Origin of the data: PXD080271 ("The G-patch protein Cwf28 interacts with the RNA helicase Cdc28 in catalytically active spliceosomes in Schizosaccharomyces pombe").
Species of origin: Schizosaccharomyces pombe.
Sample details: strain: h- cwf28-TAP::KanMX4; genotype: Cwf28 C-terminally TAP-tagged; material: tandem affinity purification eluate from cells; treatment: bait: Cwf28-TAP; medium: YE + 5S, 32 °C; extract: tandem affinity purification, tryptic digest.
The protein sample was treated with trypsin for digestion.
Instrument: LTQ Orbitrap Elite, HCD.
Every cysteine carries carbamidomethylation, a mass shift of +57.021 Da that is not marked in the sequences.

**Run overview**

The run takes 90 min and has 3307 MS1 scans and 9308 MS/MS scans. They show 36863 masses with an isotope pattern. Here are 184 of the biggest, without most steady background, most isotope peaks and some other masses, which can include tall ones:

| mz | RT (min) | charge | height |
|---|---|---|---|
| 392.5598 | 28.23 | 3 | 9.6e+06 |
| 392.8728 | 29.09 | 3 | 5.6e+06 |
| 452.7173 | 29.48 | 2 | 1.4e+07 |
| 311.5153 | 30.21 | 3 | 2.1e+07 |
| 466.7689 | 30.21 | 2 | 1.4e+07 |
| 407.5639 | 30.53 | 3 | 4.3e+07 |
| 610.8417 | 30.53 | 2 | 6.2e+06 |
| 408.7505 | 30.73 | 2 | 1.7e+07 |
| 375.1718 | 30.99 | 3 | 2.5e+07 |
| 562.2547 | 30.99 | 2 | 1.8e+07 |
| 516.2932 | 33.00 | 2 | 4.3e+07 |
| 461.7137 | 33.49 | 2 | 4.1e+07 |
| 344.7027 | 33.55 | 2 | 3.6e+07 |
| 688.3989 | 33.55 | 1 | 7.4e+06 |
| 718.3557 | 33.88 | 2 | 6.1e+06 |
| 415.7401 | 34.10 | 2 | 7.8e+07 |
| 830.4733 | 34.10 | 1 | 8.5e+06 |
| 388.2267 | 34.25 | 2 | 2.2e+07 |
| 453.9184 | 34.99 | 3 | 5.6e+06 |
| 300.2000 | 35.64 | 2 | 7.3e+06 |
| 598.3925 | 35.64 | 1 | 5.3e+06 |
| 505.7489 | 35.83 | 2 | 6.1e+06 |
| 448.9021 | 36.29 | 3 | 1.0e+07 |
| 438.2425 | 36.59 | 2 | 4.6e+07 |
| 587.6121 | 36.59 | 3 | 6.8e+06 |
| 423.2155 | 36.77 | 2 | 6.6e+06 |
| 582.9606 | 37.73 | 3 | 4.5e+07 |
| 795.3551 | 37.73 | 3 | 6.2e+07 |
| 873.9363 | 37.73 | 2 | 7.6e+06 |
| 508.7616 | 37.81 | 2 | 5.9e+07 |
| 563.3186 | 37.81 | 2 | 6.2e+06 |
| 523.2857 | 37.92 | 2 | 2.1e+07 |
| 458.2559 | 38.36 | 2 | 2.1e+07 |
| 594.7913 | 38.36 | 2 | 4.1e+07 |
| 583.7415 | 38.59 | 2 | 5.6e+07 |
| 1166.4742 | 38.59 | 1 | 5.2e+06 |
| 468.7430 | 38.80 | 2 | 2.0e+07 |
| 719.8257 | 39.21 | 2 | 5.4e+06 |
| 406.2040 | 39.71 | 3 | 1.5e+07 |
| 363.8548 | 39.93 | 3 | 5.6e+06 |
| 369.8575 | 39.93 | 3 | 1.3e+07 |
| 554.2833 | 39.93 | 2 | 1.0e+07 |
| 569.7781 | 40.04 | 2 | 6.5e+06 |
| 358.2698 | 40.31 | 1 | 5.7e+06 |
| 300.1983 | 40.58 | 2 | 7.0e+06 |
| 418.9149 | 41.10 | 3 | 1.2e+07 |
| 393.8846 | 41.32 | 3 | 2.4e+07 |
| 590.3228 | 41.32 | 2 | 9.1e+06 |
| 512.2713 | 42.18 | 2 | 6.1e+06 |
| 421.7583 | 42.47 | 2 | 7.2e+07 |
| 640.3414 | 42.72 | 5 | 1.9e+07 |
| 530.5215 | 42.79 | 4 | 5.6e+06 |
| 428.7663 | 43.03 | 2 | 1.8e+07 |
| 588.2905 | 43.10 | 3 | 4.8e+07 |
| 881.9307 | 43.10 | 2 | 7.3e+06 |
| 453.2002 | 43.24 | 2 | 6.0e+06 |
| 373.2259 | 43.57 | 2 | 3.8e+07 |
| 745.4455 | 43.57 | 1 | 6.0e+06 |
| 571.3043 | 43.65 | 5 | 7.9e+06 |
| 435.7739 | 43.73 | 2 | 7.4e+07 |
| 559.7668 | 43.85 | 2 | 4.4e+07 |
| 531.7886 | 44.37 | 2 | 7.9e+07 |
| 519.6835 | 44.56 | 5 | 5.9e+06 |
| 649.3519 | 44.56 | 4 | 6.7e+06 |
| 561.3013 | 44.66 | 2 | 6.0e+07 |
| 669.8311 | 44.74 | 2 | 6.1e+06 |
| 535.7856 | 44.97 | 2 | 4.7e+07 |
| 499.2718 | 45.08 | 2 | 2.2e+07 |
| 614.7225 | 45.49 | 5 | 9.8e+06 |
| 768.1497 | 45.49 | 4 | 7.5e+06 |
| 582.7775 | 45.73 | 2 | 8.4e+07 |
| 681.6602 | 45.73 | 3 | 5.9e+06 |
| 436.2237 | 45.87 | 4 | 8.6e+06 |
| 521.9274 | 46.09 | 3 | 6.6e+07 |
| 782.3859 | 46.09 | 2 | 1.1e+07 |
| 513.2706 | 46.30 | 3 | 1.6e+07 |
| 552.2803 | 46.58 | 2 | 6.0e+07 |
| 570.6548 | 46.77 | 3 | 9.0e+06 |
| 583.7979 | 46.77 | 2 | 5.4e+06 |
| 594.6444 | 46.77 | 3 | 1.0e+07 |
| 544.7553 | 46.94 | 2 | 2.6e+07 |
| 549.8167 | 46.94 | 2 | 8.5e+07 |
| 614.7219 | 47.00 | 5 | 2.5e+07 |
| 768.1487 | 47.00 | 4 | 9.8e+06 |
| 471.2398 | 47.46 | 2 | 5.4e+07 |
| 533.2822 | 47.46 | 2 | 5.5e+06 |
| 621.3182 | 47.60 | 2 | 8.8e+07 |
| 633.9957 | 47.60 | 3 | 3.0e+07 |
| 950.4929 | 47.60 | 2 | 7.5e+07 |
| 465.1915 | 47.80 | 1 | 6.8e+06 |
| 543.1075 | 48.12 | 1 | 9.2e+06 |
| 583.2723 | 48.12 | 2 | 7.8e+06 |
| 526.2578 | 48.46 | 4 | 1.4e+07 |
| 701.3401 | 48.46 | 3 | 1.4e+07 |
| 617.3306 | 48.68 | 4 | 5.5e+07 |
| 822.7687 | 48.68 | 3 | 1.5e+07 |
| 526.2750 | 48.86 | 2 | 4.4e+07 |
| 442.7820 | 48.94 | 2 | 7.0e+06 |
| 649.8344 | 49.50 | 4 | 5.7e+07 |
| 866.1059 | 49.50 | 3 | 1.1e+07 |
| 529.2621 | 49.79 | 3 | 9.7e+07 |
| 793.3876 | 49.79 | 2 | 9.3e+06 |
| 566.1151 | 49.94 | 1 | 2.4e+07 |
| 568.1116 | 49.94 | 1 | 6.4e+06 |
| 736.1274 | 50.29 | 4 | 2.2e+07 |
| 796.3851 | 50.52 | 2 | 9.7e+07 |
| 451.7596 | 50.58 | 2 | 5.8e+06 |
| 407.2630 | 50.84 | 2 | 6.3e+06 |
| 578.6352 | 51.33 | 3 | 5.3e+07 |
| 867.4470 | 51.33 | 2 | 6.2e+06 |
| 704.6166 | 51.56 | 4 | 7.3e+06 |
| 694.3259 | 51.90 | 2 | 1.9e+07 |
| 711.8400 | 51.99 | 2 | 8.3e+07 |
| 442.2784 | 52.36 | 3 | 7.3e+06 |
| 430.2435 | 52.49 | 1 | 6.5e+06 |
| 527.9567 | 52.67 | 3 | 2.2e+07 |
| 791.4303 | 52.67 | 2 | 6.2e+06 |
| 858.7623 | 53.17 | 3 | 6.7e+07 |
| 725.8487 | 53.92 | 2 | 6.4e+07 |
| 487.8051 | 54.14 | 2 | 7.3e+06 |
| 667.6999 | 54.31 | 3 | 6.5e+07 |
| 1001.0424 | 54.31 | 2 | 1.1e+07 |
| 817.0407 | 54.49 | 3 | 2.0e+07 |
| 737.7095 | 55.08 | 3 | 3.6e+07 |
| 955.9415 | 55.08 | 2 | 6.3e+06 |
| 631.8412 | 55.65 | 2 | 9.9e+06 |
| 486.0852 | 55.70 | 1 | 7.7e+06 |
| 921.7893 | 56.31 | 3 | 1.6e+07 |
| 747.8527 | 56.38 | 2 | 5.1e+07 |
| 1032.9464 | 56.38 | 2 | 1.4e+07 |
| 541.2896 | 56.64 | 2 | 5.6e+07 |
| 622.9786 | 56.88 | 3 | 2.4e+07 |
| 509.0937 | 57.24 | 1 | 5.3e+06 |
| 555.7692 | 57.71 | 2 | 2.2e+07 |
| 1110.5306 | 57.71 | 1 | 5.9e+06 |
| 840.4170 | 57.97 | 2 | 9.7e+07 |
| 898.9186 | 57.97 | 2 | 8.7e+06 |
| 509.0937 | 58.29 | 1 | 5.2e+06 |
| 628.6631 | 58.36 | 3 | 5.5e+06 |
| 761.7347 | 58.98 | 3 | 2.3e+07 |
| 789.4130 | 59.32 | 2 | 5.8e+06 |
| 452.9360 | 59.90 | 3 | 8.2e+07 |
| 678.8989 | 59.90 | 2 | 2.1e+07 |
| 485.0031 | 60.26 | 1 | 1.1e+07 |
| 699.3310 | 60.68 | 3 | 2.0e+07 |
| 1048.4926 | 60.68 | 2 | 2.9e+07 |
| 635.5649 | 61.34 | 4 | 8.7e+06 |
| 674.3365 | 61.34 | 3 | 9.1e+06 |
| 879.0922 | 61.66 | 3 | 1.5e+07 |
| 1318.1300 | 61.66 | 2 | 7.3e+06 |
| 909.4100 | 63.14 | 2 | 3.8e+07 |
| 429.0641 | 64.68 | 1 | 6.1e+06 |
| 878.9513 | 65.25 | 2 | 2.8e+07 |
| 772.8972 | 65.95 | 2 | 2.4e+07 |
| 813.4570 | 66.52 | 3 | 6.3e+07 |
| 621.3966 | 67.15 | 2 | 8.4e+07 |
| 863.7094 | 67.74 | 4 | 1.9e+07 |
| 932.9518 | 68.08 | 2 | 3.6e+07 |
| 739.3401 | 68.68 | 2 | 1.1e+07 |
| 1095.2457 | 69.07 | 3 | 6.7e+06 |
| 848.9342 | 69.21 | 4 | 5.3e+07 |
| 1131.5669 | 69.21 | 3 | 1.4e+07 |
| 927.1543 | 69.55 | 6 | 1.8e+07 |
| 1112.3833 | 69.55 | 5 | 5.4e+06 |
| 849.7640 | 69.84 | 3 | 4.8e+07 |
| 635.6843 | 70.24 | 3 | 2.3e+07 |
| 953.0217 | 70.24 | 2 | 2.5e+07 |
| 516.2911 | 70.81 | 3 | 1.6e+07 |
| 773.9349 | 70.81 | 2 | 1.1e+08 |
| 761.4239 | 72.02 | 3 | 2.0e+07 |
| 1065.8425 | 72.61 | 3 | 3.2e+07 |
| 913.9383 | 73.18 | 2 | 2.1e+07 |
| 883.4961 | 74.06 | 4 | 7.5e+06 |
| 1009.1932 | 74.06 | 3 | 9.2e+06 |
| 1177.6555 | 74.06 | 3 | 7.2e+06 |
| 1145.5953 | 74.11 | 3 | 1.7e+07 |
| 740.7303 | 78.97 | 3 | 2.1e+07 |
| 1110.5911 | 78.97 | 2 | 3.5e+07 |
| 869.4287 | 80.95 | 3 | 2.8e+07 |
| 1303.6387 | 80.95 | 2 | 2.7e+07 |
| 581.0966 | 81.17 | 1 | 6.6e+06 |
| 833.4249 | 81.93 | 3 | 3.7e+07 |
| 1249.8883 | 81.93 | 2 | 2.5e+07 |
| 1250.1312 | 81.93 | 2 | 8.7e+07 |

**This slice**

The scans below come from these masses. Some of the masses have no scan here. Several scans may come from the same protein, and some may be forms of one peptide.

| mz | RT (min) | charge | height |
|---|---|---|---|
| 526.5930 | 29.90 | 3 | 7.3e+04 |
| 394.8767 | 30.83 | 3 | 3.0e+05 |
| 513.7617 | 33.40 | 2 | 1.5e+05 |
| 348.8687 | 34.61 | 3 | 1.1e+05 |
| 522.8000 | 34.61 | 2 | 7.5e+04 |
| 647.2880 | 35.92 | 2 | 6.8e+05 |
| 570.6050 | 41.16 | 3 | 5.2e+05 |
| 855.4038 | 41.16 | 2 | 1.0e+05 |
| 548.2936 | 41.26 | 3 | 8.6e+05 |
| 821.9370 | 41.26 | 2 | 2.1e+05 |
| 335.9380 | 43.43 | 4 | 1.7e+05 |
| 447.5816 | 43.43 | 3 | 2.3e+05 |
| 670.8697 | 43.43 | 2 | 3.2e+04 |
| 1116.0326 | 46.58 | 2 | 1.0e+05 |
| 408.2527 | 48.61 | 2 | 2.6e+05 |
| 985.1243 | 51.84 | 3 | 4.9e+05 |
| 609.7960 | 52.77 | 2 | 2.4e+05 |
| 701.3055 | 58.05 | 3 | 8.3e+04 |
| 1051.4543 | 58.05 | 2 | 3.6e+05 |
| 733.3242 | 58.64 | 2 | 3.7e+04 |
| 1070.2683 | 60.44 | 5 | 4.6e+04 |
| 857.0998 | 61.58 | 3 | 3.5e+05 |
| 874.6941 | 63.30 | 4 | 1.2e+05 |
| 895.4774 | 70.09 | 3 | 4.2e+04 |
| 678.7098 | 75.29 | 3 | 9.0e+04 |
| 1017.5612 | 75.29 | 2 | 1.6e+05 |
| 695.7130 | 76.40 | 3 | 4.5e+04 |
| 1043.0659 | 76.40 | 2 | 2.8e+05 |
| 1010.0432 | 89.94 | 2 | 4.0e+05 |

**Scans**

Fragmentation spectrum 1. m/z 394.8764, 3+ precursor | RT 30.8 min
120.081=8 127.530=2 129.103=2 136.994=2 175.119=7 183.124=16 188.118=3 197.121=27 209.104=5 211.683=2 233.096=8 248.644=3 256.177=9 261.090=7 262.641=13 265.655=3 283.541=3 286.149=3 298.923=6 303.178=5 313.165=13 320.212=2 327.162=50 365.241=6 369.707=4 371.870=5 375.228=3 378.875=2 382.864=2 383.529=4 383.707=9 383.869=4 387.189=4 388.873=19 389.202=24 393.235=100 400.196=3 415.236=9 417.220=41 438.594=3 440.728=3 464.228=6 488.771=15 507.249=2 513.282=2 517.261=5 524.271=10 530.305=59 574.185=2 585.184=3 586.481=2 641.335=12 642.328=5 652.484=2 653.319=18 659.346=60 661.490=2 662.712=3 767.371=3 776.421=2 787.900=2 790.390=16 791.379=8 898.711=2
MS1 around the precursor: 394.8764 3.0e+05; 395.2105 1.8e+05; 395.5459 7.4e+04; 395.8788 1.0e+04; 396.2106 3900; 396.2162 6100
Interpreted peaks:
175.119,y1 +R
303.178,y2 +Q
417.220,y3 +N
530.305,y4 +L
265.655,y4²⁺
659.346,y5 +E
790.390,y6 +M
464.228,y7²⁺ +H
256.177,b2 +RV
393.235,b3 +H
197.121,b3²⁺
524.271,b4 +M
262.641,b4²⁺
653.319,b5 +E
327.162,b5²⁺
383.707,b6²⁺ +L
440.728,b7²⁺ +N
286.149,y2-NH3
400.196,y3-NH3
513.282,y4-NH3
641.335,y5-H2O
642.328,y5-NH3
387.189,y6-NH3²⁺
120.081,b2-NH3²⁺
375.228,b3-H2O
188.118,b3-H2O²⁺
507.249,b4-NH3
365.241,a3
388.873,p-H2O³⁺
389.202,p-NH3³⁺
233.096,ME-CO internal
261.090,ME internal
Proposed peptide: RVHMELNQR
Est. probability: 0.99
Protein: U2 snRNP component prp10 (prp10, Q10178)

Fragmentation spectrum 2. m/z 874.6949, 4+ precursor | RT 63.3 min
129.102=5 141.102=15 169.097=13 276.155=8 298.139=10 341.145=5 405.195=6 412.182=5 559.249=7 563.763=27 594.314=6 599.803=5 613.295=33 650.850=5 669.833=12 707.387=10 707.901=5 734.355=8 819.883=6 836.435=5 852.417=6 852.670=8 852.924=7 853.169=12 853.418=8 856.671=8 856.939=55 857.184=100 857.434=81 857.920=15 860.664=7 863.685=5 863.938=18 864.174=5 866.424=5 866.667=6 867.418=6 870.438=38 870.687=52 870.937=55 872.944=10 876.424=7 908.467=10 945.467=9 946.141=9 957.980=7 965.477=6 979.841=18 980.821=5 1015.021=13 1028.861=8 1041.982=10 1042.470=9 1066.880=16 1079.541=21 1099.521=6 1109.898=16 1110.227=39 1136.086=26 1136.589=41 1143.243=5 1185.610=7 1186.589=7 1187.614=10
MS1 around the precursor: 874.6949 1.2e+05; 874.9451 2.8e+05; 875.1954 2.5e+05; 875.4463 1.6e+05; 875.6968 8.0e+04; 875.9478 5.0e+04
Interpreted peaks:
276.155,y2 +EK
405.195,y3 +E
1187.614,y10
594.314,y10²⁺
650.850,y11²⁺ +I
707.387,y12²⁺ +L
872.944,y15²⁺ +SED
1015.021,y18²⁺ +NGI
1079.541,y19²⁺ +E
1136.086,y20²⁺ +I
1185.610,y21²⁺ +V
836.435,y22³⁺ +H
908.467,y24³⁺ +SE
946.141,y25³⁺ +I
979.841,y26³⁺ +T
1028.861,y27³⁺ +F
1066.880,y28³⁺ +N
1109.898,y29³⁺ +E
169.097,b2 +AP
298.139,b3 +E
412.182,b4 +N
559.249,b5 +F
563.763,b10²⁺
613.295,b11²⁺ +V
669.833,b12²⁺ +I
734.355,b13²⁺ +E
819.883,b15²⁺ +NG
876.424,b16²⁺ +I
1041.982,b19²⁺ +SED
129.102,y1-H2O
863.938,y15-H2O²⁺
867.418,b16-H2O²⁺
141.102,a2
870.438,p-NH3⁴⁺
341.145,PEN internal
870.687,p-NH3⁴⁺ 13C
870.937,p-NH3⁴⁺ 13C2
1110.227,y29³⁺ 13C
1136.589,y20²⁺ 13C
Proposed peptide: APENFTISEHVIENGISEDLINKEVNVVEEK
Est. probability: 0.99
Protein: U2 snRNP component prp10 (prp10, Q10178)

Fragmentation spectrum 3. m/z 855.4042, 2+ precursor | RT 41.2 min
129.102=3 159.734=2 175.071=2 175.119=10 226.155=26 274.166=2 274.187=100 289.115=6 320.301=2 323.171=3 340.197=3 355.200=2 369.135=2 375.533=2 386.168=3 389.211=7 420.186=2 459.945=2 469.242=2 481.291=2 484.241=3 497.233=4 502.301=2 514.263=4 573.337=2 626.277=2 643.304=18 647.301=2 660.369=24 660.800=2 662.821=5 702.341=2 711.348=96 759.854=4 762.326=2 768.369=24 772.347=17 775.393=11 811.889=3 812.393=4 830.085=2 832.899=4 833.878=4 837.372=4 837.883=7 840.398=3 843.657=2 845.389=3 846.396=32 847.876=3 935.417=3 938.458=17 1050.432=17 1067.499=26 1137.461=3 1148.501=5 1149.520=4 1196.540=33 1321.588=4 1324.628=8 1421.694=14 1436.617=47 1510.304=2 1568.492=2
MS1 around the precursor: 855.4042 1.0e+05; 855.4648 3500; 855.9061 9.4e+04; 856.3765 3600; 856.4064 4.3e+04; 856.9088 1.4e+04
Interpreted peaks:
175.119,y1 +R
274.187,y2 +V
389.211,y3 +D
502.301,y4 +I
573.337,y5 +A
660.369,y6 +S
775.393,y7 +D
938.458,y8 +Y
1067.499,y9 +E
1196.540,y10 +E
1324.628,y11 +K
662.821,y11²⁺
1421.694,y12 +P
711.348,y12²⁺
768.369,y13²⁺ +N
811.889,y14²⁺ +S
175.071,b2 +SS
289.115,b3 +N
386.168,b4 +P
514.263,b5 +K
643.304,b6 +E
772.347,b7 +E
935.417,b8 +Y
1050.432,b9 +D
1137.461,b10 +S
1321.588,b12 +AI
1436.617,b13 +D
702.341,y12-H2O²⁺
759.854,y13-NH3²⁺
369.135,b4-NH3
497.233,b5-NH3
626.277,b6-NH3
846.396,p-H2O²⁺
226.155,PK internal
340.197,NPK internal
355.200,PKE internal
469.242,NPKE internal
484.241,PKEE internal
647.301,PKEEY internal
762.326,PKEEYD internal
812.393,y14²⁺ 13C
Proposed peptide: SSNPKEEYDSAIDVR
Est. probability: 0.99
Protein: U2 snRNP component prp10 (prp10, Q10178)

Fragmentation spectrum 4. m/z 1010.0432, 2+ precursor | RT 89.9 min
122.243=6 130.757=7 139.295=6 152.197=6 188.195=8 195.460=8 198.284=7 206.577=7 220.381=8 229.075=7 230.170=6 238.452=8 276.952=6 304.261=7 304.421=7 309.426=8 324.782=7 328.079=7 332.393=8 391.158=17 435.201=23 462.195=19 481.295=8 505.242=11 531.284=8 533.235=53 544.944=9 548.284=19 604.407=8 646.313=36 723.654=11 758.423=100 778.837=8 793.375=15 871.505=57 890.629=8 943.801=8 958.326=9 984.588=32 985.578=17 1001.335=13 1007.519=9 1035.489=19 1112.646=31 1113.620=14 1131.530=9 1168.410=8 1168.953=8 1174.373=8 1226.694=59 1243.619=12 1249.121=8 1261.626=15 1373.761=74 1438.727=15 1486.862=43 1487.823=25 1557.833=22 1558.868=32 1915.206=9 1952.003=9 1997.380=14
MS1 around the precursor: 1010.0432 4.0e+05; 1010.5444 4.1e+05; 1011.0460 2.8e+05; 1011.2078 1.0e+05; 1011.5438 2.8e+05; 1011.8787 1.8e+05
Interpreted peaks:
435.201,y3 +MER
548.284,y4 +L
758.423,y6 +PL
871.505,y7 +L
984.588,y8 +I
1112.646,y9 +Q
1226.694,y10 +N
1373.761,y11 +F
1486.862,y12 +L
391.158,b4
462.195,b5 +A
533.235,b6 +A
646.313,b7 +L
793.375,b8 +F
1035.489,b10 +NQ
1131.530,b11-NH3
505.242,a6
Proposed peptide: DFGAAALFNQILPLLMER
Est. probability: 0.99
Protein: U2 snRNP component prp10 (prp10, Q10178)

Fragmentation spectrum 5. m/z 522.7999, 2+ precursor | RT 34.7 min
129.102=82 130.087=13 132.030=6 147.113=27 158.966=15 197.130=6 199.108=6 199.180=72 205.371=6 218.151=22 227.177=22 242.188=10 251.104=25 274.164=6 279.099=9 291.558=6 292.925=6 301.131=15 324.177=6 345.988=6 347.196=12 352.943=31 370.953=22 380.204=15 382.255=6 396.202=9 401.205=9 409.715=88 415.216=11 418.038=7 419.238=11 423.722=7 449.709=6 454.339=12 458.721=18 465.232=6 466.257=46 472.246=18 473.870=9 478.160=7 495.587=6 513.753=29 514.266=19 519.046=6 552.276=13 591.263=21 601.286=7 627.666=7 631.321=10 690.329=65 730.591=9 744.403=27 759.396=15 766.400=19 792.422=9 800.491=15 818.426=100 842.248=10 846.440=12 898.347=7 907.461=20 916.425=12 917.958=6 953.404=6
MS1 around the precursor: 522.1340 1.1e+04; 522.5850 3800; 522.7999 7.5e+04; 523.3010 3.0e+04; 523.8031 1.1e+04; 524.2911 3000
Interpreted peaks:
147.113,y1 +K
218.151,y2 +A
347.196,y3 +E
591.263,y5 +ED
690.329,y6 +V
818.426,y7 +K
409.715,y7²⁺
466.257,y8²⁺ +L
227.177,b2 +LL
454.339,b4 +KV
129.102,y1-H2O
130.087,y1-NH3
401.205,y7-NH3²⁺
199.180,a2
242.188,LK internal
Proposed peptide: LLKVEDEAK
Est. probability: 0.99
Protein: U2 snRNP component prp10 (prp10, Q10178)

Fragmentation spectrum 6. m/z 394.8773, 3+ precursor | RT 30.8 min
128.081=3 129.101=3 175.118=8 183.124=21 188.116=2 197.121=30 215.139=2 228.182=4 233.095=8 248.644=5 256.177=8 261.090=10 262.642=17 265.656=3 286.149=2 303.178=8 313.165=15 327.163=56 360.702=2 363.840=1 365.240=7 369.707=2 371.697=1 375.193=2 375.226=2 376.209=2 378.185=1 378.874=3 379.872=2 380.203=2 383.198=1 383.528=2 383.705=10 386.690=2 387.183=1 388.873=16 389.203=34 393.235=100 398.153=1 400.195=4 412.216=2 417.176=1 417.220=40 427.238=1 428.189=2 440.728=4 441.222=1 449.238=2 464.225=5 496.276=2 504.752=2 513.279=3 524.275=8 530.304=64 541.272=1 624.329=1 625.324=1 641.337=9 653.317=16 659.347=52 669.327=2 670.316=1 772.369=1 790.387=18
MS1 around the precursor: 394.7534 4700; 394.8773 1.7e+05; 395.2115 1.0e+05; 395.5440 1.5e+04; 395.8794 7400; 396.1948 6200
The same precursor as scan 1 and at about the same time. The peaks in common include that scan's y1, y2, y3, y4, y4²⁺, y5, y6 and y7²⁺.
Interpreted peaks:
175.118,y1 +R
303.178,y2 +Q
417.220,y3 +N
530.304,y4 +L
265.656,y4²⁺
659.347,y5 +E
790.387,y6 +M
464.225,y7²⁺ +H
256.177,b2 +RV
393.235,b3 +H
197.121,b3²⁺
524.275,b4 +M
262.642,b4²⁺
653.317,b5 +E
327.163,b5²⁺
383.705,b6²⁺ +L
440.728,b7²⁺ +N
504.752,b8²⁺ +Q
286.149,y2-NH3
400.195,y3-NH3
513.279,y4-NH3
641.337,y5-H2O
772.369,y6-H2O
386.690,y6-H2O²⁺
387.183,y6-NH3²⁺
375.226,b3-H2O
376.209,b3-NH3
188.116,b3-H2O²⁺
375.193,b6-NH3²⁺
228.182,a2
365.240,a3
625.324,a5
388.873,p-H2O³⁺
389.203,p-NH3³⁺
233.095,ME-CO internal
261.090,ME internal
Proposed peptide: RVHMELNQR
Est. probability: 0.99
Protein: U2 snRNP component prp10 (prp10, Q10178)

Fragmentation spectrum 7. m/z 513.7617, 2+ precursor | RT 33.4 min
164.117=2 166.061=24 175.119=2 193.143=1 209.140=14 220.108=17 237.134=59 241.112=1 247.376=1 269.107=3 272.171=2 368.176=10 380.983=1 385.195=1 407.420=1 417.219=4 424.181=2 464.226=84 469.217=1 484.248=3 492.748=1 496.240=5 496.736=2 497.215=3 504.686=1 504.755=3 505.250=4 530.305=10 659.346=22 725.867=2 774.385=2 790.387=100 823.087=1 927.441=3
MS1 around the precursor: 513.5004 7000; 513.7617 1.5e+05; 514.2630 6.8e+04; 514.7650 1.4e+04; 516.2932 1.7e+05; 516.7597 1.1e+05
Relative to scan 1, this peptide measures about 156.10 Da lighter. Recurring here: that scan's y1, y3, y4, y5, y6 and y7²⁺. Shifted by that mass: that scan's b3 to 237.134 (b2 here), b4 to 368.176 (b3 here), b5 to 497.215 (b4 here).
Interpreted peaks:
175.119,y1 +R
417.219,y3 +NQ
530.305,y4 +L
659.346,y5 +E
790.387,y6 +M
927.441,y7 +H
464.226,y7²⁺
237.134,b2 +VH
368.176,b3 +M
497.215,b4 +E
209.140,a2
504.755,p-H2O²⁺
505.250,p-NH3²⁺
241.112,HM-CO internal
269.107,HM internal
Proposed peptide: VHMELNQR
Est. probability: 0.99
Protein: U2 snRNP component prp10 (prp10, Q10178)

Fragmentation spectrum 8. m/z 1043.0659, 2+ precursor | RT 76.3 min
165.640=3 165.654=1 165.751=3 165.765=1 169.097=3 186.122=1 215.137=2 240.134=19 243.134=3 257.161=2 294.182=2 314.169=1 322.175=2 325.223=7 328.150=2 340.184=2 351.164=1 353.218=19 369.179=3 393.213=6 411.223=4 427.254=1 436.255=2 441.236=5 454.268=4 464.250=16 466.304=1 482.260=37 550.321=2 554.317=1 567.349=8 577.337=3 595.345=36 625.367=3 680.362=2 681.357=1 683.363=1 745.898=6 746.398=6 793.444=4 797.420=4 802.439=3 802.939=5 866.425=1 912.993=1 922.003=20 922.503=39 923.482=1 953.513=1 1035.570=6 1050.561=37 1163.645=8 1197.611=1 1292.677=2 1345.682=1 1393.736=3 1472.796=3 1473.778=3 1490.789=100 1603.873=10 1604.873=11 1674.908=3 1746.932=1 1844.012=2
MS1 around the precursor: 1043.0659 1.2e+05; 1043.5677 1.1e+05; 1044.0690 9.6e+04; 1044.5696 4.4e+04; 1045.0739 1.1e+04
Interpreted peaks:
294.182,y2 +FK
625.367,y5 +LAF
797.420,y7 +GD
953.513,y9 +GV
1050.561,y10 +P
1163.645,y11 +I
1292.677,y12 +E
1393.736,y13 +T
1490.789,y14 +P
745.898,y14²⁺
1603.873,y15 +L
802.439,y15²⁺
1674.908,y16 +A
922.003,y18²⁺ +PA
243.134,b2 +EL
340.184,b3 +P
411.223,b4 +A
482.260,b5 +A
595.345,b6 +L
793.444,b8 +PT
1035.570,b10 +EI
912.993,y18-H2O²⁺
322.175,b3-H2O
393.213,b4-H2O
464.250,b5-H2O
577.337,b6-H2O
215.137,a2
454.268,a5
567.349,a6
169.097,PA internal
240.134,PAA internal
328.150,PTE internal
353.218,LPAA internal
441.236,LPTE internal
746.398,y14²⁺ 13C
802.939,y15²⁺ 13C
922.503,y18²⁺ 13C
1604.873,y15 13C
Proposed peptide: ELPAALPTEIPGVGDLAFFK
Est. probability: 0.99
Protein: U2 snRNP component prp10 (prp10, Q10178)

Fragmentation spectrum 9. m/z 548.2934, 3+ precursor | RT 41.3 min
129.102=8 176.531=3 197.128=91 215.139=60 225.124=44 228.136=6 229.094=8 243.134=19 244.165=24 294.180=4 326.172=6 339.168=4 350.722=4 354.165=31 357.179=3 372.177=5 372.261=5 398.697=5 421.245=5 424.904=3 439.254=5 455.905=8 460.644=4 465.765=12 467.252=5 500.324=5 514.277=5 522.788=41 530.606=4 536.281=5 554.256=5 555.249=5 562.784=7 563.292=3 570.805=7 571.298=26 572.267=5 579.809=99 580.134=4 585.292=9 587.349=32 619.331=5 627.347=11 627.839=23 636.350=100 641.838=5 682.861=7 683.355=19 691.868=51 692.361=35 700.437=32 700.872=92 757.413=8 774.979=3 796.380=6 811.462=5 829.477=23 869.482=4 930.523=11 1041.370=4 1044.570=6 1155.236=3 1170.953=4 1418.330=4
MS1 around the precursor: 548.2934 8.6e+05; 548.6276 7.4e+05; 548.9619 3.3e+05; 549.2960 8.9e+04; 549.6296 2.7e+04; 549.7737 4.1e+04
Interpreted peaks:
244.165,y2 +PK
372.261,y3 +K
500.324,y4 +Q
587.349,y5 +S
294.180,y5²⁺
700.437,y6 +I
350.722,y6²⁺
829.477,y7 +E
930.523,y8 +T
465.765,y8²⁺
1044.570,y9 +N
522.788,y9²⁺
579.809,y10²⁺ +N
636.350,y11²⁺ +L
700.872,y12²⁺ +E
757.413,y13²⁺ +L
243.134,b2 +EL
372.177,b3 +E
129.102,y1-H2O
811.462,y7-H2O
514.277,y9-NH3²⁺
570.805,y10-H2O²⁺
571.298,y10-NH3²⁺
627.347,y11-H2O²⁺
627.839,y11-NH3²⁺
691.868,y12-H2O²⁺
692.361,y12-NH3²⁺
225.124,b2-H2O
354.165,b3-H2O
467.252,b4-H2O
796.380,b7-H2O
215.139,a2
228.136,LN internal
229.094,NN internal
339.168,ELN-H2O internal
357.179,ELN internal
Proposed peptide: ELELNNTEISQKPK
Est. probability: 0.99
Protein: U2 snRNP component prp10 (prp10, Q10178)

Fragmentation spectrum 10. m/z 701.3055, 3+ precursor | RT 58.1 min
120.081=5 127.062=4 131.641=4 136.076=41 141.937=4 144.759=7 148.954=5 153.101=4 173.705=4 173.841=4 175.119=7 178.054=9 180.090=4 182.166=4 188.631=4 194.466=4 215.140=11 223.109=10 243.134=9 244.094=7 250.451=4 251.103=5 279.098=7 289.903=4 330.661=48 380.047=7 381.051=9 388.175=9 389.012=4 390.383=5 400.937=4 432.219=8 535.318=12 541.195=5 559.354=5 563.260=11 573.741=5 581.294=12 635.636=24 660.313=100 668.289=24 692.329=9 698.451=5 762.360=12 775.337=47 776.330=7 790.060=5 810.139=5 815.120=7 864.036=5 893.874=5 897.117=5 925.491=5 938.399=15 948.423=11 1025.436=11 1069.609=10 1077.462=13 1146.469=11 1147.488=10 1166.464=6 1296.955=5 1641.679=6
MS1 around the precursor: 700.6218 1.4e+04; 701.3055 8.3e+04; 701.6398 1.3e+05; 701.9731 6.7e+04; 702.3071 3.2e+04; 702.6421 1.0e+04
Interpreted peaks:
175.119,y1 +R
432.219,y3 +QE
563.260,y4 +M
660.313,y5 +P
330.661,y5²⁺
775.337,y6 +D
388.175,y6²⁺
938.399,y7 +Y
1025.436,y8 +S
243.134,b2 +EL
762.360,b6
948.423,b8 +AD
1077.462,b9 +E
581.294,b5-H2O
1147.488,b10-NH3
215.140,a2
223.109,SY-CO internal
244.094,NE internal
251.103,SY internal
279.098,YD internal
136.076,imm(Y)
Proposed peptide: ELLNEYADESYDPMQER
Est. probability: 0.99
Protein: U2 snRNP component prp10 (prp10, Q10178)

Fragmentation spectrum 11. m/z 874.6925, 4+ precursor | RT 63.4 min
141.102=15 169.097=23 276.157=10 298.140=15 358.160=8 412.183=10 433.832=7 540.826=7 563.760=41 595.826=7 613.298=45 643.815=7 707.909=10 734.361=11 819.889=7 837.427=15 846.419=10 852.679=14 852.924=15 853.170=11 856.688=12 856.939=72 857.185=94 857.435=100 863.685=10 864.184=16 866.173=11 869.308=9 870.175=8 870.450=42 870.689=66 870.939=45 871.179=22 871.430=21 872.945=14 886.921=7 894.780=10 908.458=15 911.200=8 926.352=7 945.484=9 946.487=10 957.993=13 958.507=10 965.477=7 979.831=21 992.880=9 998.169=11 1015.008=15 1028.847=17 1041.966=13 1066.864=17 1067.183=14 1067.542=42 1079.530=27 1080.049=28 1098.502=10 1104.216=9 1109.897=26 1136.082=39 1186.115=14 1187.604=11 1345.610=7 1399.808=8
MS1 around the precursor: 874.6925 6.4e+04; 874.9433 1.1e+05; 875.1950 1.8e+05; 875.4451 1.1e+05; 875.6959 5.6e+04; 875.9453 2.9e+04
The same precursor as scan 2 and at about the same time. Shared peaks include scan 2's y18²⁺, y19²⁺, y20²⁺, y24³⁺, y26³⁺, y27³⁺, y28³⁺ and y29³⁺.
Interpreted peaks:
276.157,y2 +EK
945.484,y8
1187.604,y10 +NK
872.945,y15²⁺
957.993,y17²⁺ +GI
1015.008,y18²⁺ +N
1079.530,y19²⁺ +E
1136.082,y20²⁺ +I
908.458,y24³⁺
979.831,y26³⁺ +TI
1028.847,y27³⁺ +F
1066.864,y28³⁺ +N
1109.897,y29³⁺ +E
169.097,b2 +AP
298.140,b3 +E
412.183,b4 +N
563.760,b10²⁺
613.298,b11²⁺ +V
734.361,b13²⁺ +IE
819.889,b15²⁺ +NG
1041.966,b19²⁺
998.169,b27³⁺
141.102,a2
870.175,p-H2O⁴⁺
870.450,p-NH3⁴⁺
358.160,EDL internal
946.487,y8 13C
Proposed peptide: APENFTISEHVIENGISEDLINKEVNVVEEK
Est. probability: 0.99
Protein: U2 snRNP component prp10 (prp10, Q10178)

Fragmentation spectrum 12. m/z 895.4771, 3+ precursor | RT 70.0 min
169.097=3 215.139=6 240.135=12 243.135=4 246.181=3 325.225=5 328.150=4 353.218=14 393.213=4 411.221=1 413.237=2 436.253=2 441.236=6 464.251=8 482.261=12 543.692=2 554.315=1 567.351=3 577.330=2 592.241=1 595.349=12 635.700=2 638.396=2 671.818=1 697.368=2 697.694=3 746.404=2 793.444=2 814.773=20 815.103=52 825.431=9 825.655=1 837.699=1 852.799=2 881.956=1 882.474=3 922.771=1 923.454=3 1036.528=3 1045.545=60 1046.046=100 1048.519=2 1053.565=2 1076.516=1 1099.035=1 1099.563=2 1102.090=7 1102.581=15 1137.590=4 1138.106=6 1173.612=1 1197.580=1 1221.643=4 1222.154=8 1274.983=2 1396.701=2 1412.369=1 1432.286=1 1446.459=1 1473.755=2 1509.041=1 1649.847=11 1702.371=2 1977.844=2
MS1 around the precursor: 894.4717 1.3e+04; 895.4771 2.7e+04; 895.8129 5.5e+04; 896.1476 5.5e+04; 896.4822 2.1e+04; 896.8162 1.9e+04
Against scan 8, this peptide measures about 599.29 Da heavier. The peaks in common include that scan's b2, b4, b5, b6 and b8. Moved by the same mass, divided by the ion's charge: scan 8's y7 to 1396.701 (y12 here), y10 to 1649.847 (y15 here), y14²⁺ to 1045.545 (y19²⁺ here), y15²⁺ to 1102.090 (y20²⁺ here), y18²⁺ to 1221.643 (y23²⁺ here).
Interpreted peaks:
246.181,y2 +VK
746.404,y6
1396.701,y12
1649.847,y15 +PGV
825.431,y15²⁺
881.956,y16²⁺ +I
1045.545,y19²⁺ +PTE
1102.090,y20²⁺ +L
1137.590,y21²⁺ +A
1221.643,y23²⁺ +PA
814.773,y23³⁺
243.135,b2 +EL
411.221,b4 +PA
482.261,b5 +A
595.349,b6 +L
793.444,b8 +PT
1036.528,y19-H2O²⁺
393.213,b4-H2O
464.251,b5-H2O
577.330,b6-H2O
215.139,a2
567.351,a6
240.135,PAA internal
328.150,PTE internal
353.218,LPAA internal
441.236,LPTE internal
815.103,y23³⁺ 13C
1046.046,y19²⁺ 13C
1222.154,y23²⁺ 13C
Proposed peptide: ELPAALPTEIPGVGDLAFFKQEDVK
Est. probability: 0.90
Protein: U2 snRNP component prp10 (prp10, Q10178)

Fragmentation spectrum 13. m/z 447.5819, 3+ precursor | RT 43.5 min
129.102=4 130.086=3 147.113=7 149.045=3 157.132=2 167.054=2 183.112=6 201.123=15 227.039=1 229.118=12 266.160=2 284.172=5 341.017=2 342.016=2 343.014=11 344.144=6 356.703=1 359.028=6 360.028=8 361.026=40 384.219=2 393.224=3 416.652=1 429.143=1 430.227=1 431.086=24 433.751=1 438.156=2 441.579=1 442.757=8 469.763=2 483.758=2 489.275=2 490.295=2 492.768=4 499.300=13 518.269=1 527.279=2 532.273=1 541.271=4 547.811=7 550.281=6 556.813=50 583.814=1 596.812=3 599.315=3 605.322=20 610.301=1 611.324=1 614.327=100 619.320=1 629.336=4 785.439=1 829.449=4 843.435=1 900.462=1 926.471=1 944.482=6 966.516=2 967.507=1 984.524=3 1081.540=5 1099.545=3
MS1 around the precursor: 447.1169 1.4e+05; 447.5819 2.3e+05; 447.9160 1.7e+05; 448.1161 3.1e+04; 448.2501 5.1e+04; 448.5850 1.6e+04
Interpreted peaks:
147.113,y1 +K
284.172,y2 +H
629.336,y5 +PFT
785.439,y6 +R
393.224,y6²⁺
442.757,y7²⁺ +V
499.300,y8²⁺ +L
556.813,y9²⁺ +D
614.327,y10²⁺ +D
229.118,b2 +LD
344.144,b3 +D
356.703,b6²⁺ +LVR
129.102,y1-H2O
130.086,y1-NH3
266.160,y2-H2O
611.324,y5-H2O
384.219,y6-H2O²⁺
433.751,y7-H2O²⁺
490.295,y8-H2O²⁺
547.811,y9-H2O²⁺
605.322,y10-H2O²⁺
201.123,a2
441.579,p-H2O³⁺
Proposed peptide: LDDLVRPFTHK
Est. probability: 0.99
Protein: U2 snRNP component prp10 (prp10, Q10178)

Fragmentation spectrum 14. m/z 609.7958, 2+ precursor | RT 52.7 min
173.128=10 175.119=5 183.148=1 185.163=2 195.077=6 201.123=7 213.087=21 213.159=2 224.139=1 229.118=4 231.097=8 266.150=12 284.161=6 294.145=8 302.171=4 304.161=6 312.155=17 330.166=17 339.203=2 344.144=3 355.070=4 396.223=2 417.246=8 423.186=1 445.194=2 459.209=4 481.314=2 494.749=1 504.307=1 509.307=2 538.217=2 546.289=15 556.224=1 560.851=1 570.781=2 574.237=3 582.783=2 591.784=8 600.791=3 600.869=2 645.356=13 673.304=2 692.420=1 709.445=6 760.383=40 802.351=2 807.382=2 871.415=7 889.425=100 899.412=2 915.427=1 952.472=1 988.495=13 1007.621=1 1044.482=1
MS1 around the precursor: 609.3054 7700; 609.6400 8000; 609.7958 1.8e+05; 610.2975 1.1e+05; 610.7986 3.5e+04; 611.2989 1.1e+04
Interpreted peaks:
175.119,y1 +R
304.161,y2 +E
417.246,y3 +I
546.289,y4 +E
645.356,y5 +V
760.383,y6 +D
889.425,y7 +E
988.495,y8 +V
494.749,y8²⁺
231.097,b2 +[+42.0106]-ST
330.166,b3 +V
459.209,b4 +E
574.237,b5 +D
673.304,b6 +V
802.351,b7 +E
915.427,b8 +I
1044.482,b9 +E
871.415,y7-H2O
213.087,b2-H2O
312.155,b3-H2O
556.224,b5-H2O
302.171,a3
600.791,p-H2O²⁺
173.128,TV-CO internal
201.123,TV internal
229.118,VE internal
344.144,VED internal
445.194,TVED internal
Proposed peptide: [+42.0106]-STVEDVEIER
Est. probability: 0.99
Protein: a variant or close relative of U2 snRNP component prp10 (prp10, Q10178)

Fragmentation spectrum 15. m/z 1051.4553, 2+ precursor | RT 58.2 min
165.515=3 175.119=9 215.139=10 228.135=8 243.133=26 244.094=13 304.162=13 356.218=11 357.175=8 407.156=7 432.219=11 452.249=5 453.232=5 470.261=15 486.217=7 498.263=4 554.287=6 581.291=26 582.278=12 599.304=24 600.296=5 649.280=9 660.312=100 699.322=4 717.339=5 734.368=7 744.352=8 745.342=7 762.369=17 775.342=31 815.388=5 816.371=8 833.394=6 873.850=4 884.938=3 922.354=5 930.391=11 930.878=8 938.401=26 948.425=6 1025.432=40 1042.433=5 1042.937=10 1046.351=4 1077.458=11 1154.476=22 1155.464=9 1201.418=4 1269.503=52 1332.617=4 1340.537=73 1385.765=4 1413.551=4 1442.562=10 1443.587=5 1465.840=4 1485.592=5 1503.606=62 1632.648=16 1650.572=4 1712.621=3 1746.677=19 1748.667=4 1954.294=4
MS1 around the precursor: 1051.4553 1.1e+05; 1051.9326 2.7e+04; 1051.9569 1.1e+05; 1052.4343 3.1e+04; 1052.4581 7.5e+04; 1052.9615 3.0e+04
The same neutral mass as scan 10, at another charge and at about the same time. Recurring here: scan 10's b8, b9, y1, y3, y5, y6, y7 and y8.
Interpreted peaks:
175.119,y1 +R
304.162,y2 +E
432.219,y3 +Q
660.312,y5 +PM
775.342,y6 +D
938.401,y7 +Y
1025.432,y8 +S
1154.476,y9 +E
1269.503,y10 +D
1340.537,y11 +A
1503.606,y12 +Y
1632.648,y13 +E
1746.677,y14 +N
873.850,y14²⁺
930.391,y15²⁺ +L
243.133,b2 +EL
356.218,b3 +L
470.261,b4 +N
599.304,b5 +E
762.369,b6 +Y
833.394,b7 +A
948.425,b8 +D
1077.458,b9 +E
1485.592,y12-H2O
452.249,b4-H2O
453.232,b4-NH3
581.291,b5-H2O
582.278,b5-NH3
744.352,b6-H2O
745.342,b6-NH3
815.388,b7-H2O
816.371,b7-NH3
215.139,a2
734.368,a6
1042.937,p-NH3²⁺
228.135,LN internal
244.094,NE internal
357.175,LNE internal
407.156,NEY internal
Proposed peptide: ELLNEYADESYDPMQER
Est. probability: 0.99
Protein: U2 snRNP component prp10 (prp10, Q10178)

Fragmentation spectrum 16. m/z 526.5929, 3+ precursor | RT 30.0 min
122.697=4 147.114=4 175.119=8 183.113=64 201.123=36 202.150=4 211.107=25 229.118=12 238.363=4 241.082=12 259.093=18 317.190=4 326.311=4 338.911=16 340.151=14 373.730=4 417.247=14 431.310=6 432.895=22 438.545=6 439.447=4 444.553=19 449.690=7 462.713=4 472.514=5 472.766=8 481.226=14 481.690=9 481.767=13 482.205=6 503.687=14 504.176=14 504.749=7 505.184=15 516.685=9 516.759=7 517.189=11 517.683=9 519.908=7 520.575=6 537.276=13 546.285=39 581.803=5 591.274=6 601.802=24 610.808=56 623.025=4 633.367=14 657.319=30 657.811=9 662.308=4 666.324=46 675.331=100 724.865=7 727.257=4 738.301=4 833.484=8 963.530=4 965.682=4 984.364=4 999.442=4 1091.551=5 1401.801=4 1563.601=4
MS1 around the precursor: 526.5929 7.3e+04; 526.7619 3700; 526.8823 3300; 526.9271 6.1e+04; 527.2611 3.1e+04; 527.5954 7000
Interpreted peaks:
175.119,y1 +R
431.310,y3 +KK
633.367,y5 +SD
317.190,y5²⁺
373.730,y6²⁺ +I
833.484,y7 +S
417.247,y7²⁺
481.767,y8²⁺ +E
546.285,y9²⁺ +E
610.808,y10²⁺ +E
675.331,y11²⁺ +E
724.865,y12²⁺ +V
229.118,b2 +EV
472.766,y8-H2O²⁺
601.802,y10-H2O²⁺
666.324,y11-H2O²⁺
211.107,b2-H2O
340.151,b3-H2O
201.123,a2
241.082,EE-H2O internal
259.093,EE internal
Proposed peptide: EVEEEESISDKKR
Est. probability: 0.99
Protein: U2 snRNP component prp10 (prp10, Q10178)

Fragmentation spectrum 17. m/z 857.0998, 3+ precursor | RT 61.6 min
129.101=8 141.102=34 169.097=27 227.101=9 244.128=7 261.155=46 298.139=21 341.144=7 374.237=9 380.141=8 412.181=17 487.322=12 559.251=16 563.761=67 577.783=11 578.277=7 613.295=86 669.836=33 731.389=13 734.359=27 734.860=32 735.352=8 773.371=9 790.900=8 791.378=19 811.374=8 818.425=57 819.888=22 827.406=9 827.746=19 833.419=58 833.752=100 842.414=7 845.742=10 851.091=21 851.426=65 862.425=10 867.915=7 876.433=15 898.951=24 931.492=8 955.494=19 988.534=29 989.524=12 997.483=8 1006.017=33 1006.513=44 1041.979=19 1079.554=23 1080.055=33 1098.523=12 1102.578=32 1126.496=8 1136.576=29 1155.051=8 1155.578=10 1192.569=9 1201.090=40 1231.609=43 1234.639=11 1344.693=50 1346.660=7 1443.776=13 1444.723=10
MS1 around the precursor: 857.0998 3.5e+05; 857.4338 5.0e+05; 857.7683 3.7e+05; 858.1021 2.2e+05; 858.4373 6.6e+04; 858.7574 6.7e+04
Against scan 11, the neutral mass is about 926.46 Da lighter. The peaks in common include that scan's b2, b3, b4, b10²⁺, b11²⁺, b13²⁺, b15²⁺ and b19²⁺.
Interpreted peaks:
261.155,y2 +NK
374.237,y3 +I
487.322,y4 +L
731.389,y6 +ED
818.425,y7 +S
931.492,y8 +I
988.534,y9 +G
1102.578,y10 +N
1231.609,y11 +E
1344.693,y12 +I
1443.776,y13 +V
898.951,y16²⁺ +SEH
955.494,y17²⁺ +I
1006.017,y18²⁺ +T
1079.554,y19²⁺ +F
1136.576,y20²⁺ +N
1201.090,y21²⁺ +E
833.419,y22³⁺ +P
169.097,b2 +AP
298.139,b3 +E
412.181,b4 +N
559.251,b5 +F
773.371,b7 +TI
1126.496,b10 +SEH
563.761,b10²⁺
613.295,b11²⁺ +V
669.836,b12²⁺ +I
734.359,b13²⁺ +E
791.378,b14²⁺ +N
819.888,b15²⁺ +G
876.433,b16²⁺ +I
1041.979,b19²⁺ +SED
1098.523,b20²⁺ +L
1155.051,b21²⁺ +I
129.101,y1-H2O
244.128,y2-NH3
1192.569,y21-NH3²⁺
842.414,b8-H2O
811.374,b15-NH3²⁺
867.915,b16-NH3²⁺
141.102,a2
851.091,p-H2O³⁺
851.426,p-NH3³⁺
227.101,PE internal
341.144,PEN internal
734.860,b13²⁺ 13C
833.752,y22³⁺ 13C
1006.513,y18²⁺ 13C
1080.055,y19²⁺ 13C
Proposed peptide: APENFTISEHVIENGISEDLINK
Est. probability: 0.98
Protein: U2 snRNP component prp10 (prp10, Q10178)

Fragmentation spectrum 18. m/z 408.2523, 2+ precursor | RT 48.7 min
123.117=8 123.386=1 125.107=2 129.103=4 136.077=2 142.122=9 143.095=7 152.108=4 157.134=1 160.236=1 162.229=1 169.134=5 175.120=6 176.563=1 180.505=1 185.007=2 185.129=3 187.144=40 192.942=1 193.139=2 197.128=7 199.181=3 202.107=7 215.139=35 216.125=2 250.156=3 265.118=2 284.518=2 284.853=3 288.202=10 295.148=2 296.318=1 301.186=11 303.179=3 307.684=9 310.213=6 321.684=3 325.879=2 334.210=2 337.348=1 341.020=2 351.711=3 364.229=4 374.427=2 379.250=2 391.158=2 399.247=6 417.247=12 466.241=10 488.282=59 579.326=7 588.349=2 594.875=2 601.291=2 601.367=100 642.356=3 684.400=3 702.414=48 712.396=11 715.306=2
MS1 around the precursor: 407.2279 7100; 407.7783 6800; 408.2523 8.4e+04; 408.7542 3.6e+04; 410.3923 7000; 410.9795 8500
Interpreted peaks:
175.120,y1 +R
288.202,y2 +L
417.247,y3 +E
488.282,y4 +A
601.367,y5 +I
301.186,y5²⁺
702.414,y6 +T
351.711,y6²⁺
215.139,b2 +LT
684.400,y6-H2O
197.128,b2-H2O
310.213,b3-H2O
187.144,a2
399.247,p-H2O²⁺
157.134,IA-CO internal
185.129,IA internal
Proposed peptide: LTIAELR
Est. probability: 0.99
Protein: U2 snRNP component prp10 (prp10, Q10178)

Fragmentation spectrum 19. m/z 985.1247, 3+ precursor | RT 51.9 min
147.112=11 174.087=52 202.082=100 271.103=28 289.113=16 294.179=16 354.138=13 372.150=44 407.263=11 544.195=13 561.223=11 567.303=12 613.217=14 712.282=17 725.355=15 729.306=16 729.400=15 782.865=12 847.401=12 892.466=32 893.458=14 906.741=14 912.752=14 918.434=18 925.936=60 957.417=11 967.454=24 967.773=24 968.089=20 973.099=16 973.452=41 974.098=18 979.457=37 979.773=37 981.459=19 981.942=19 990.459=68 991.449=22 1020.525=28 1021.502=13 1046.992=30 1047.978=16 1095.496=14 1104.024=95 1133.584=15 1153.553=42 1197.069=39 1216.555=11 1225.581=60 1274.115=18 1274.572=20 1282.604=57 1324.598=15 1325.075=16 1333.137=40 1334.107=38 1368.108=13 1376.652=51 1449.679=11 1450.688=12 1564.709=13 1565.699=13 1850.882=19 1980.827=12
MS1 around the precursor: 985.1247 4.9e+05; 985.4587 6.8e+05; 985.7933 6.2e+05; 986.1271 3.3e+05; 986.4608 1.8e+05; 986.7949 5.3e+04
Interpreted peaks:
147.112,y1 +K
294.179,y2 +F
407.263,y3 +L
729.400,y6 +NAH
892.466,y7 +Y
1020.525,y8 +Q
567.303,y9²⁺ +L
725.355,y12²⁺ +SND
1564.709,y13 +D
782.865,y13²⁺
1850.882,y16 +GTQ
925.936,y16²⁺
990.459,y17²⁺ +E
1046.992,y18²⁺ +I
1104.024,y19²⁺ +N
1153.553,y20²⁺ +V
1197.069,y21²⁺ +S
1225.581,y22²⁺ +G
1282.604,y23²⁺ +N
1333.137,y24²⁺ +T
1376.652,y25²⁺ +S
202.082,b2 +NS
289.113,b3 +S
561.223,b6 +TNG
981.459,y17-H2O²⁺
981.942,y17-NH3²⁺
1095.496,y19-NH3²⁺
1216.555,y22-H2O²⁺
1274.115,y23-NH3²⁺
1324.598,y24-NH3²⁺
1368.108,y25-NH3²⁺
271.103,b3-H2O
372.150,b4-H2O
544.195,b6-NH3
729.306,b8-H2O
957.417,b10-NH3
174.087,a2
979.457,p-NH3³⁺
1565.699,y13 13C
Proposed peptide: NSSTNGSVNIEGTQDSNDLQYNAHLFK
Est. probability: 0.99
Protein: U2 snRNP component prp10 (prp10, Q10178)

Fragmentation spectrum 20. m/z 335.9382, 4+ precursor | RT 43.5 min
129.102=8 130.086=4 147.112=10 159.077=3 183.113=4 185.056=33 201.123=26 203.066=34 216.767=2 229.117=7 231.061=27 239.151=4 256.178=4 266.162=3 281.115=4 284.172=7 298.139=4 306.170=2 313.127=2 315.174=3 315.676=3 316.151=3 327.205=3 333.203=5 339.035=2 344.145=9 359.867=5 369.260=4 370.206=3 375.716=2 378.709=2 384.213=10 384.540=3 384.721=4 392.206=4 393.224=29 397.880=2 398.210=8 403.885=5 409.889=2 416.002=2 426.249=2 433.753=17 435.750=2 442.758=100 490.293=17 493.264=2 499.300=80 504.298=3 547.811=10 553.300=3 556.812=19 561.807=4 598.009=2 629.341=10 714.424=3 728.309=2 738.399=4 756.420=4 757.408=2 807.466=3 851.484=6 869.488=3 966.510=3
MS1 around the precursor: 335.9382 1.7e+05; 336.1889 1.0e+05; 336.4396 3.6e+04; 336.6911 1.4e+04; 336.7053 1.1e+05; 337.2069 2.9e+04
Same neutral mass as scan 13, in a different charge state and at about the same time. Recurring here: that scan's b3, y1, y2, y5, y6²⁺, y7²⁺, y8²⁺ and y9²⁺.
Interpreted peaks:
147.112,y1 +K
284.172,y2 +H
629.341,y5 +PFT
315.174,y5²⁺
393.224,y6²⁺ +R
442.758,y7²⁺ +V
499.300,y8²⁺ +L
333.203,y8³⁺
556.812,y9²⁺ +D
409.889,y10³⁺ +D
229.117,b2 +LD
344.145,b3 +D
129.102,y1-H2O
130.086,y1-NH3
266.162,y2-H2O
306.170,y5-H2O²⁺
433.753,y7-H2O²⁺
490.293,y8-H2O²⁺
547.811,y9-H2O²⁺
201.123,a2
316.151,a3
203.066,DD-CO internal
231.061,DD internal
256.178,VR internal
369.260,LVR internal
Proposed peptide: LDDLVRPFTHK
Est. probability: 0.99
Protein: U2 snRNP component prp10 (prp10, Q10178)

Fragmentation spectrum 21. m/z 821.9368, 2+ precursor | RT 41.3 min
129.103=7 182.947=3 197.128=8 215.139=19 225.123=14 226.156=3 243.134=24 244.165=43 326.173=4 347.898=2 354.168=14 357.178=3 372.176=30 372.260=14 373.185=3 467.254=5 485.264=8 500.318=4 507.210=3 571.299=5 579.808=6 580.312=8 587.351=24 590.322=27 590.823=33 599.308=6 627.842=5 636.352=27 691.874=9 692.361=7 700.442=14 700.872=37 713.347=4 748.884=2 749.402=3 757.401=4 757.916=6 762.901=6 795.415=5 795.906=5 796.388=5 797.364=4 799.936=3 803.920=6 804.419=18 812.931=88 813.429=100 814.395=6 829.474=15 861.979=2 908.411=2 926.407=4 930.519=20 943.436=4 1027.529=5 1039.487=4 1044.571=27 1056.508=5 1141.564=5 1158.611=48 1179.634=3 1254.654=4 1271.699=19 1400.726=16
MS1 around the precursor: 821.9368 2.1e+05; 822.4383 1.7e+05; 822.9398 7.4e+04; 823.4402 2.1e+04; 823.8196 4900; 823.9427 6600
The same neutral mass as scan 9, at another charge and at about the same time. The peaks in common include that scan's y5, y6, y7, y8, y9, y10²⁺, y11²⁺ and y12²⁺.
Interpreted peaks:
244.165,y2 +PK
372.260,y3 +K
500.318,y4 +Q
587.351,y5 +S
700.442,y6 +I
829.474,y7 +E
930.519,y8 +T
1044.571,y9 +N
1158.611,y10 +N
579.808,y10²⁺
1271.699,y11 +L
636.352,y11²⁺
1400.726,y12 +E
700.872,y12²⁺
243.134,b2 +EL
372.176,b3 +E
485.264,b4 +L
599.308,b5 +N
713.347,b6 +N
814.395,b7 +T
943.436,b8 +E
1056.508,b9 +I
748.884,b13²⁺
129.103,y1-H2O
226.156,y2-H2O
1027.529,y9-NH3
571.299,y10-NH3²⁺
1254.654,y11-NH3
627.842,y11-NH3²⁺
691.874,y12-H2O²⁺
692.361,y12-NH3²⁺
225.123,b2-H2O
354.168,b3-H2O
467.254,b4-H2O
796.388,b7-H2O
797.364,b7-NH3
926.407,b8-NH3
1039.487,b9-NH3
215.139,a2
812.931,p-H2O²⁺
813.429,p-NH3²⁺
357.178,ELN internal
580.312,y10²⁺ 13C
Proposed peptide: ELELNNTEISQKPK
Est. probability: 0.99
Protein: U2 snRNP component prp10 (prp10, Q10178)

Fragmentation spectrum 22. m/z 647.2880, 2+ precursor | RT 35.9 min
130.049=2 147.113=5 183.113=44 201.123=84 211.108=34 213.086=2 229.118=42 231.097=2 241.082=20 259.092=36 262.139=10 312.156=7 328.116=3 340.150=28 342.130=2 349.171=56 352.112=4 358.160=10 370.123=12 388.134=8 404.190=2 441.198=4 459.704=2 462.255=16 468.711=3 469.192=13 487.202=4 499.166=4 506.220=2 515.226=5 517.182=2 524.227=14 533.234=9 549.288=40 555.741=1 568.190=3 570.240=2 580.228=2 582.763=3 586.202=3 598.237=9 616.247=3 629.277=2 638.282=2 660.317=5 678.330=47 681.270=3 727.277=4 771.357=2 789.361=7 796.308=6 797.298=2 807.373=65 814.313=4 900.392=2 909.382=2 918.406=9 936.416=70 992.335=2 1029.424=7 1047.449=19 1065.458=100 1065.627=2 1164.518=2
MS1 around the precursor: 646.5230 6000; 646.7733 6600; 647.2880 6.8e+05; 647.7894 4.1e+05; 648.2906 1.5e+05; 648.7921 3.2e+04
Relative to scan 16, the neutral mass is about 284.20 Da lighter. Shared peaks include scan 16's b2. Moved by the same mass, divided by the ion's charge: that scan's y3 to 147.113 (y1 here), y5 to 349.171 (y3 here), y7 to 549.288 (y5 here), y9²⁺ to 404.190 (y7²⁺ here), y10²⁺ to 468.711 (y8²⁺ here).
Interpreted peaks:
147.113,y1 +K
262.139,y2 +D
349.171,y3 +S
462.255,y4 +I
549.288,y5 +S
678.330,y6 +E
807.373,y7 +E
404.190,y7²⁺
936.416,y8 +E
468.711,y8²⁺
1065.458,y9 +E
533.234,y9²⁺
1164.518,y10 +V
582.763,y10²⁺
229.118,b2 +EV
358.160,b3 +E
487.202,b4 +E
616.247,b5 +E
660.317,y6-H2O
789.361,y7-H2O
918.406,y8-H2O
459.704,y8-H2O²⁺
1047.449,y9-H2O
524.227,y9-H2O²⁺
211.108,b2-H2O
340.150,b3-H2O
469.192,b4-H2O
598.237,b5-H2O
727.277,b6-H2O
814.313,b7-H2O
201.123,a2
638.282,p-H2O²⁺
231.097,EE-CO internal
241.082,EE-H2O internal
259.092,EE internal
370.123,EEE-H2O internal
388.134,EEE internal
Proposed peptide: EVEEEESISDK
Est. probability: 0.99
Protein: U2 snRNP component prp10 (prp10, Q10178)

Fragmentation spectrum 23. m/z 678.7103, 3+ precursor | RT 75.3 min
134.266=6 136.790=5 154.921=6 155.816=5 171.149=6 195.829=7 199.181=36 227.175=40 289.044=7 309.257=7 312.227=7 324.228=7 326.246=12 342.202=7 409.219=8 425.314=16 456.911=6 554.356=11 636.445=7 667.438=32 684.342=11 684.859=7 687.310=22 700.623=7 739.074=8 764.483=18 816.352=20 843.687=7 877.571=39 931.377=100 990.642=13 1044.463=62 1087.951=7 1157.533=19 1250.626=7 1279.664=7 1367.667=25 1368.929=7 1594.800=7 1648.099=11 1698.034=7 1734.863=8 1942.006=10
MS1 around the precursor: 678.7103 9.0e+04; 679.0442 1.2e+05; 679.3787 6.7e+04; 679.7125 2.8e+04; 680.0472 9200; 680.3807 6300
Interpreted peaks:
409.219,y3 +YAR
687.310,y5 +DY
816.352,y6 +E
931.377,y7 +D
1044.463,y8 +I
1157.533,y9 +L
1367.667,y11 +PL
684.342,y11²⁺
227.175,b2 +IL
326.246,b3 +V
425.314,b4 +V
667.438,b6 +IE
764.483,b7 +P
877.571,b8 +L
990.642,b9 +L
199.181,a2
312.227,LVV internal
324.228,PLL internal
342.202,VIE internal
Proposed peptide: ILVVIEPLLIDEDYYAR
Est. probability: 0.99
Protein: U2 snRNP component prp10 (prp10, Q10178)

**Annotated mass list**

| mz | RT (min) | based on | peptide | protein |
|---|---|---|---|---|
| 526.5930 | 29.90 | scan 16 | EVEEEESISDKKR | prp10 |
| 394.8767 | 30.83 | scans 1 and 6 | RVHMELNQR | prp10 |
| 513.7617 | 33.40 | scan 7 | VHMELNQR | prp10 |
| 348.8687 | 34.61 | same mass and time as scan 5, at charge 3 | LLKVEDEAK | prp10 |
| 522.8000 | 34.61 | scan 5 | LLKVEDEAK | prp10 |
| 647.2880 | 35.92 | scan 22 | EVEEEESISDK | prp10 |
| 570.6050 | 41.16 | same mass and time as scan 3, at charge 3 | SSNPKEEYDSAIDVR | prp10 |
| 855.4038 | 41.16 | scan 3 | SSNPKEEYDSAIDVR | prp10 |
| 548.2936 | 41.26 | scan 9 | ELELNNTEISQKPK | prp10 |
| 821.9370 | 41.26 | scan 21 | ELELNNTEISQKPK | prp10 |
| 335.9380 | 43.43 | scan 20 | LDDLVRPFTHK | prp10 |
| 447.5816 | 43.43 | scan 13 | LDDLVRPFTHK | prp10 |
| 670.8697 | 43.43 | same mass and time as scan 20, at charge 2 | LDDLVRPFTHK | prp10 |
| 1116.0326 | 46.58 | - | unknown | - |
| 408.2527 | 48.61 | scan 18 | LTIAELR | prp10 |
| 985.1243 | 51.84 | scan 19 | NSSTNGSVNIEGTQDSNDLQYNAHLFK | prp10 |
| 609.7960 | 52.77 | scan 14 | [+42.0106]-STVEDVEIER | a variant or close relative of prp10 |
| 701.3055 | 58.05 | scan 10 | ELLNEYADESYDPMQER | prp10 |
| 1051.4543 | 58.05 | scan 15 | ELLNEYADESYDPMQER | prp10 |
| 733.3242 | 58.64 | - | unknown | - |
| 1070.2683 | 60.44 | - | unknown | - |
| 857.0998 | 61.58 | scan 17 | APENFTISEHVIENGISEDLINK | prp10 |
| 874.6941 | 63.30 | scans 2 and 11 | APENFTISEHVIENGISEDLINKEVNVVEEK | prp10 |
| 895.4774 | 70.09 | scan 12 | ELPAALPTEIPGVGDLAFFKQEDVK | prp10 |
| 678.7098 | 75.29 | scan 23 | ILVVIEPLLIDEDYYAR | prp10 |
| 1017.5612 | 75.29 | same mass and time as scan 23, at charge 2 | ILVVIEPLLIDEDYYAR | prp10 |
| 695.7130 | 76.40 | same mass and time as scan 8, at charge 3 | ELPAALPTEIPGVGDLAFFK | prp10 |
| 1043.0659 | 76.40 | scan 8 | ELPAALPTEIPGVGDLAFFK | prp10 |
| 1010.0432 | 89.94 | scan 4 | DFGAAALFNQILPLLMER | prp10 |

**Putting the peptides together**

- Scans 1, 2, 3, 4, 5, 6, 7, 8, 9, 10, 11, 12, 13, 14, 15, 16, 17, 18, 19, 20, 21, 22 and 23: 18 peptides of U2 snRNP component prp10 (prp10, Q10178) or of its close relatives.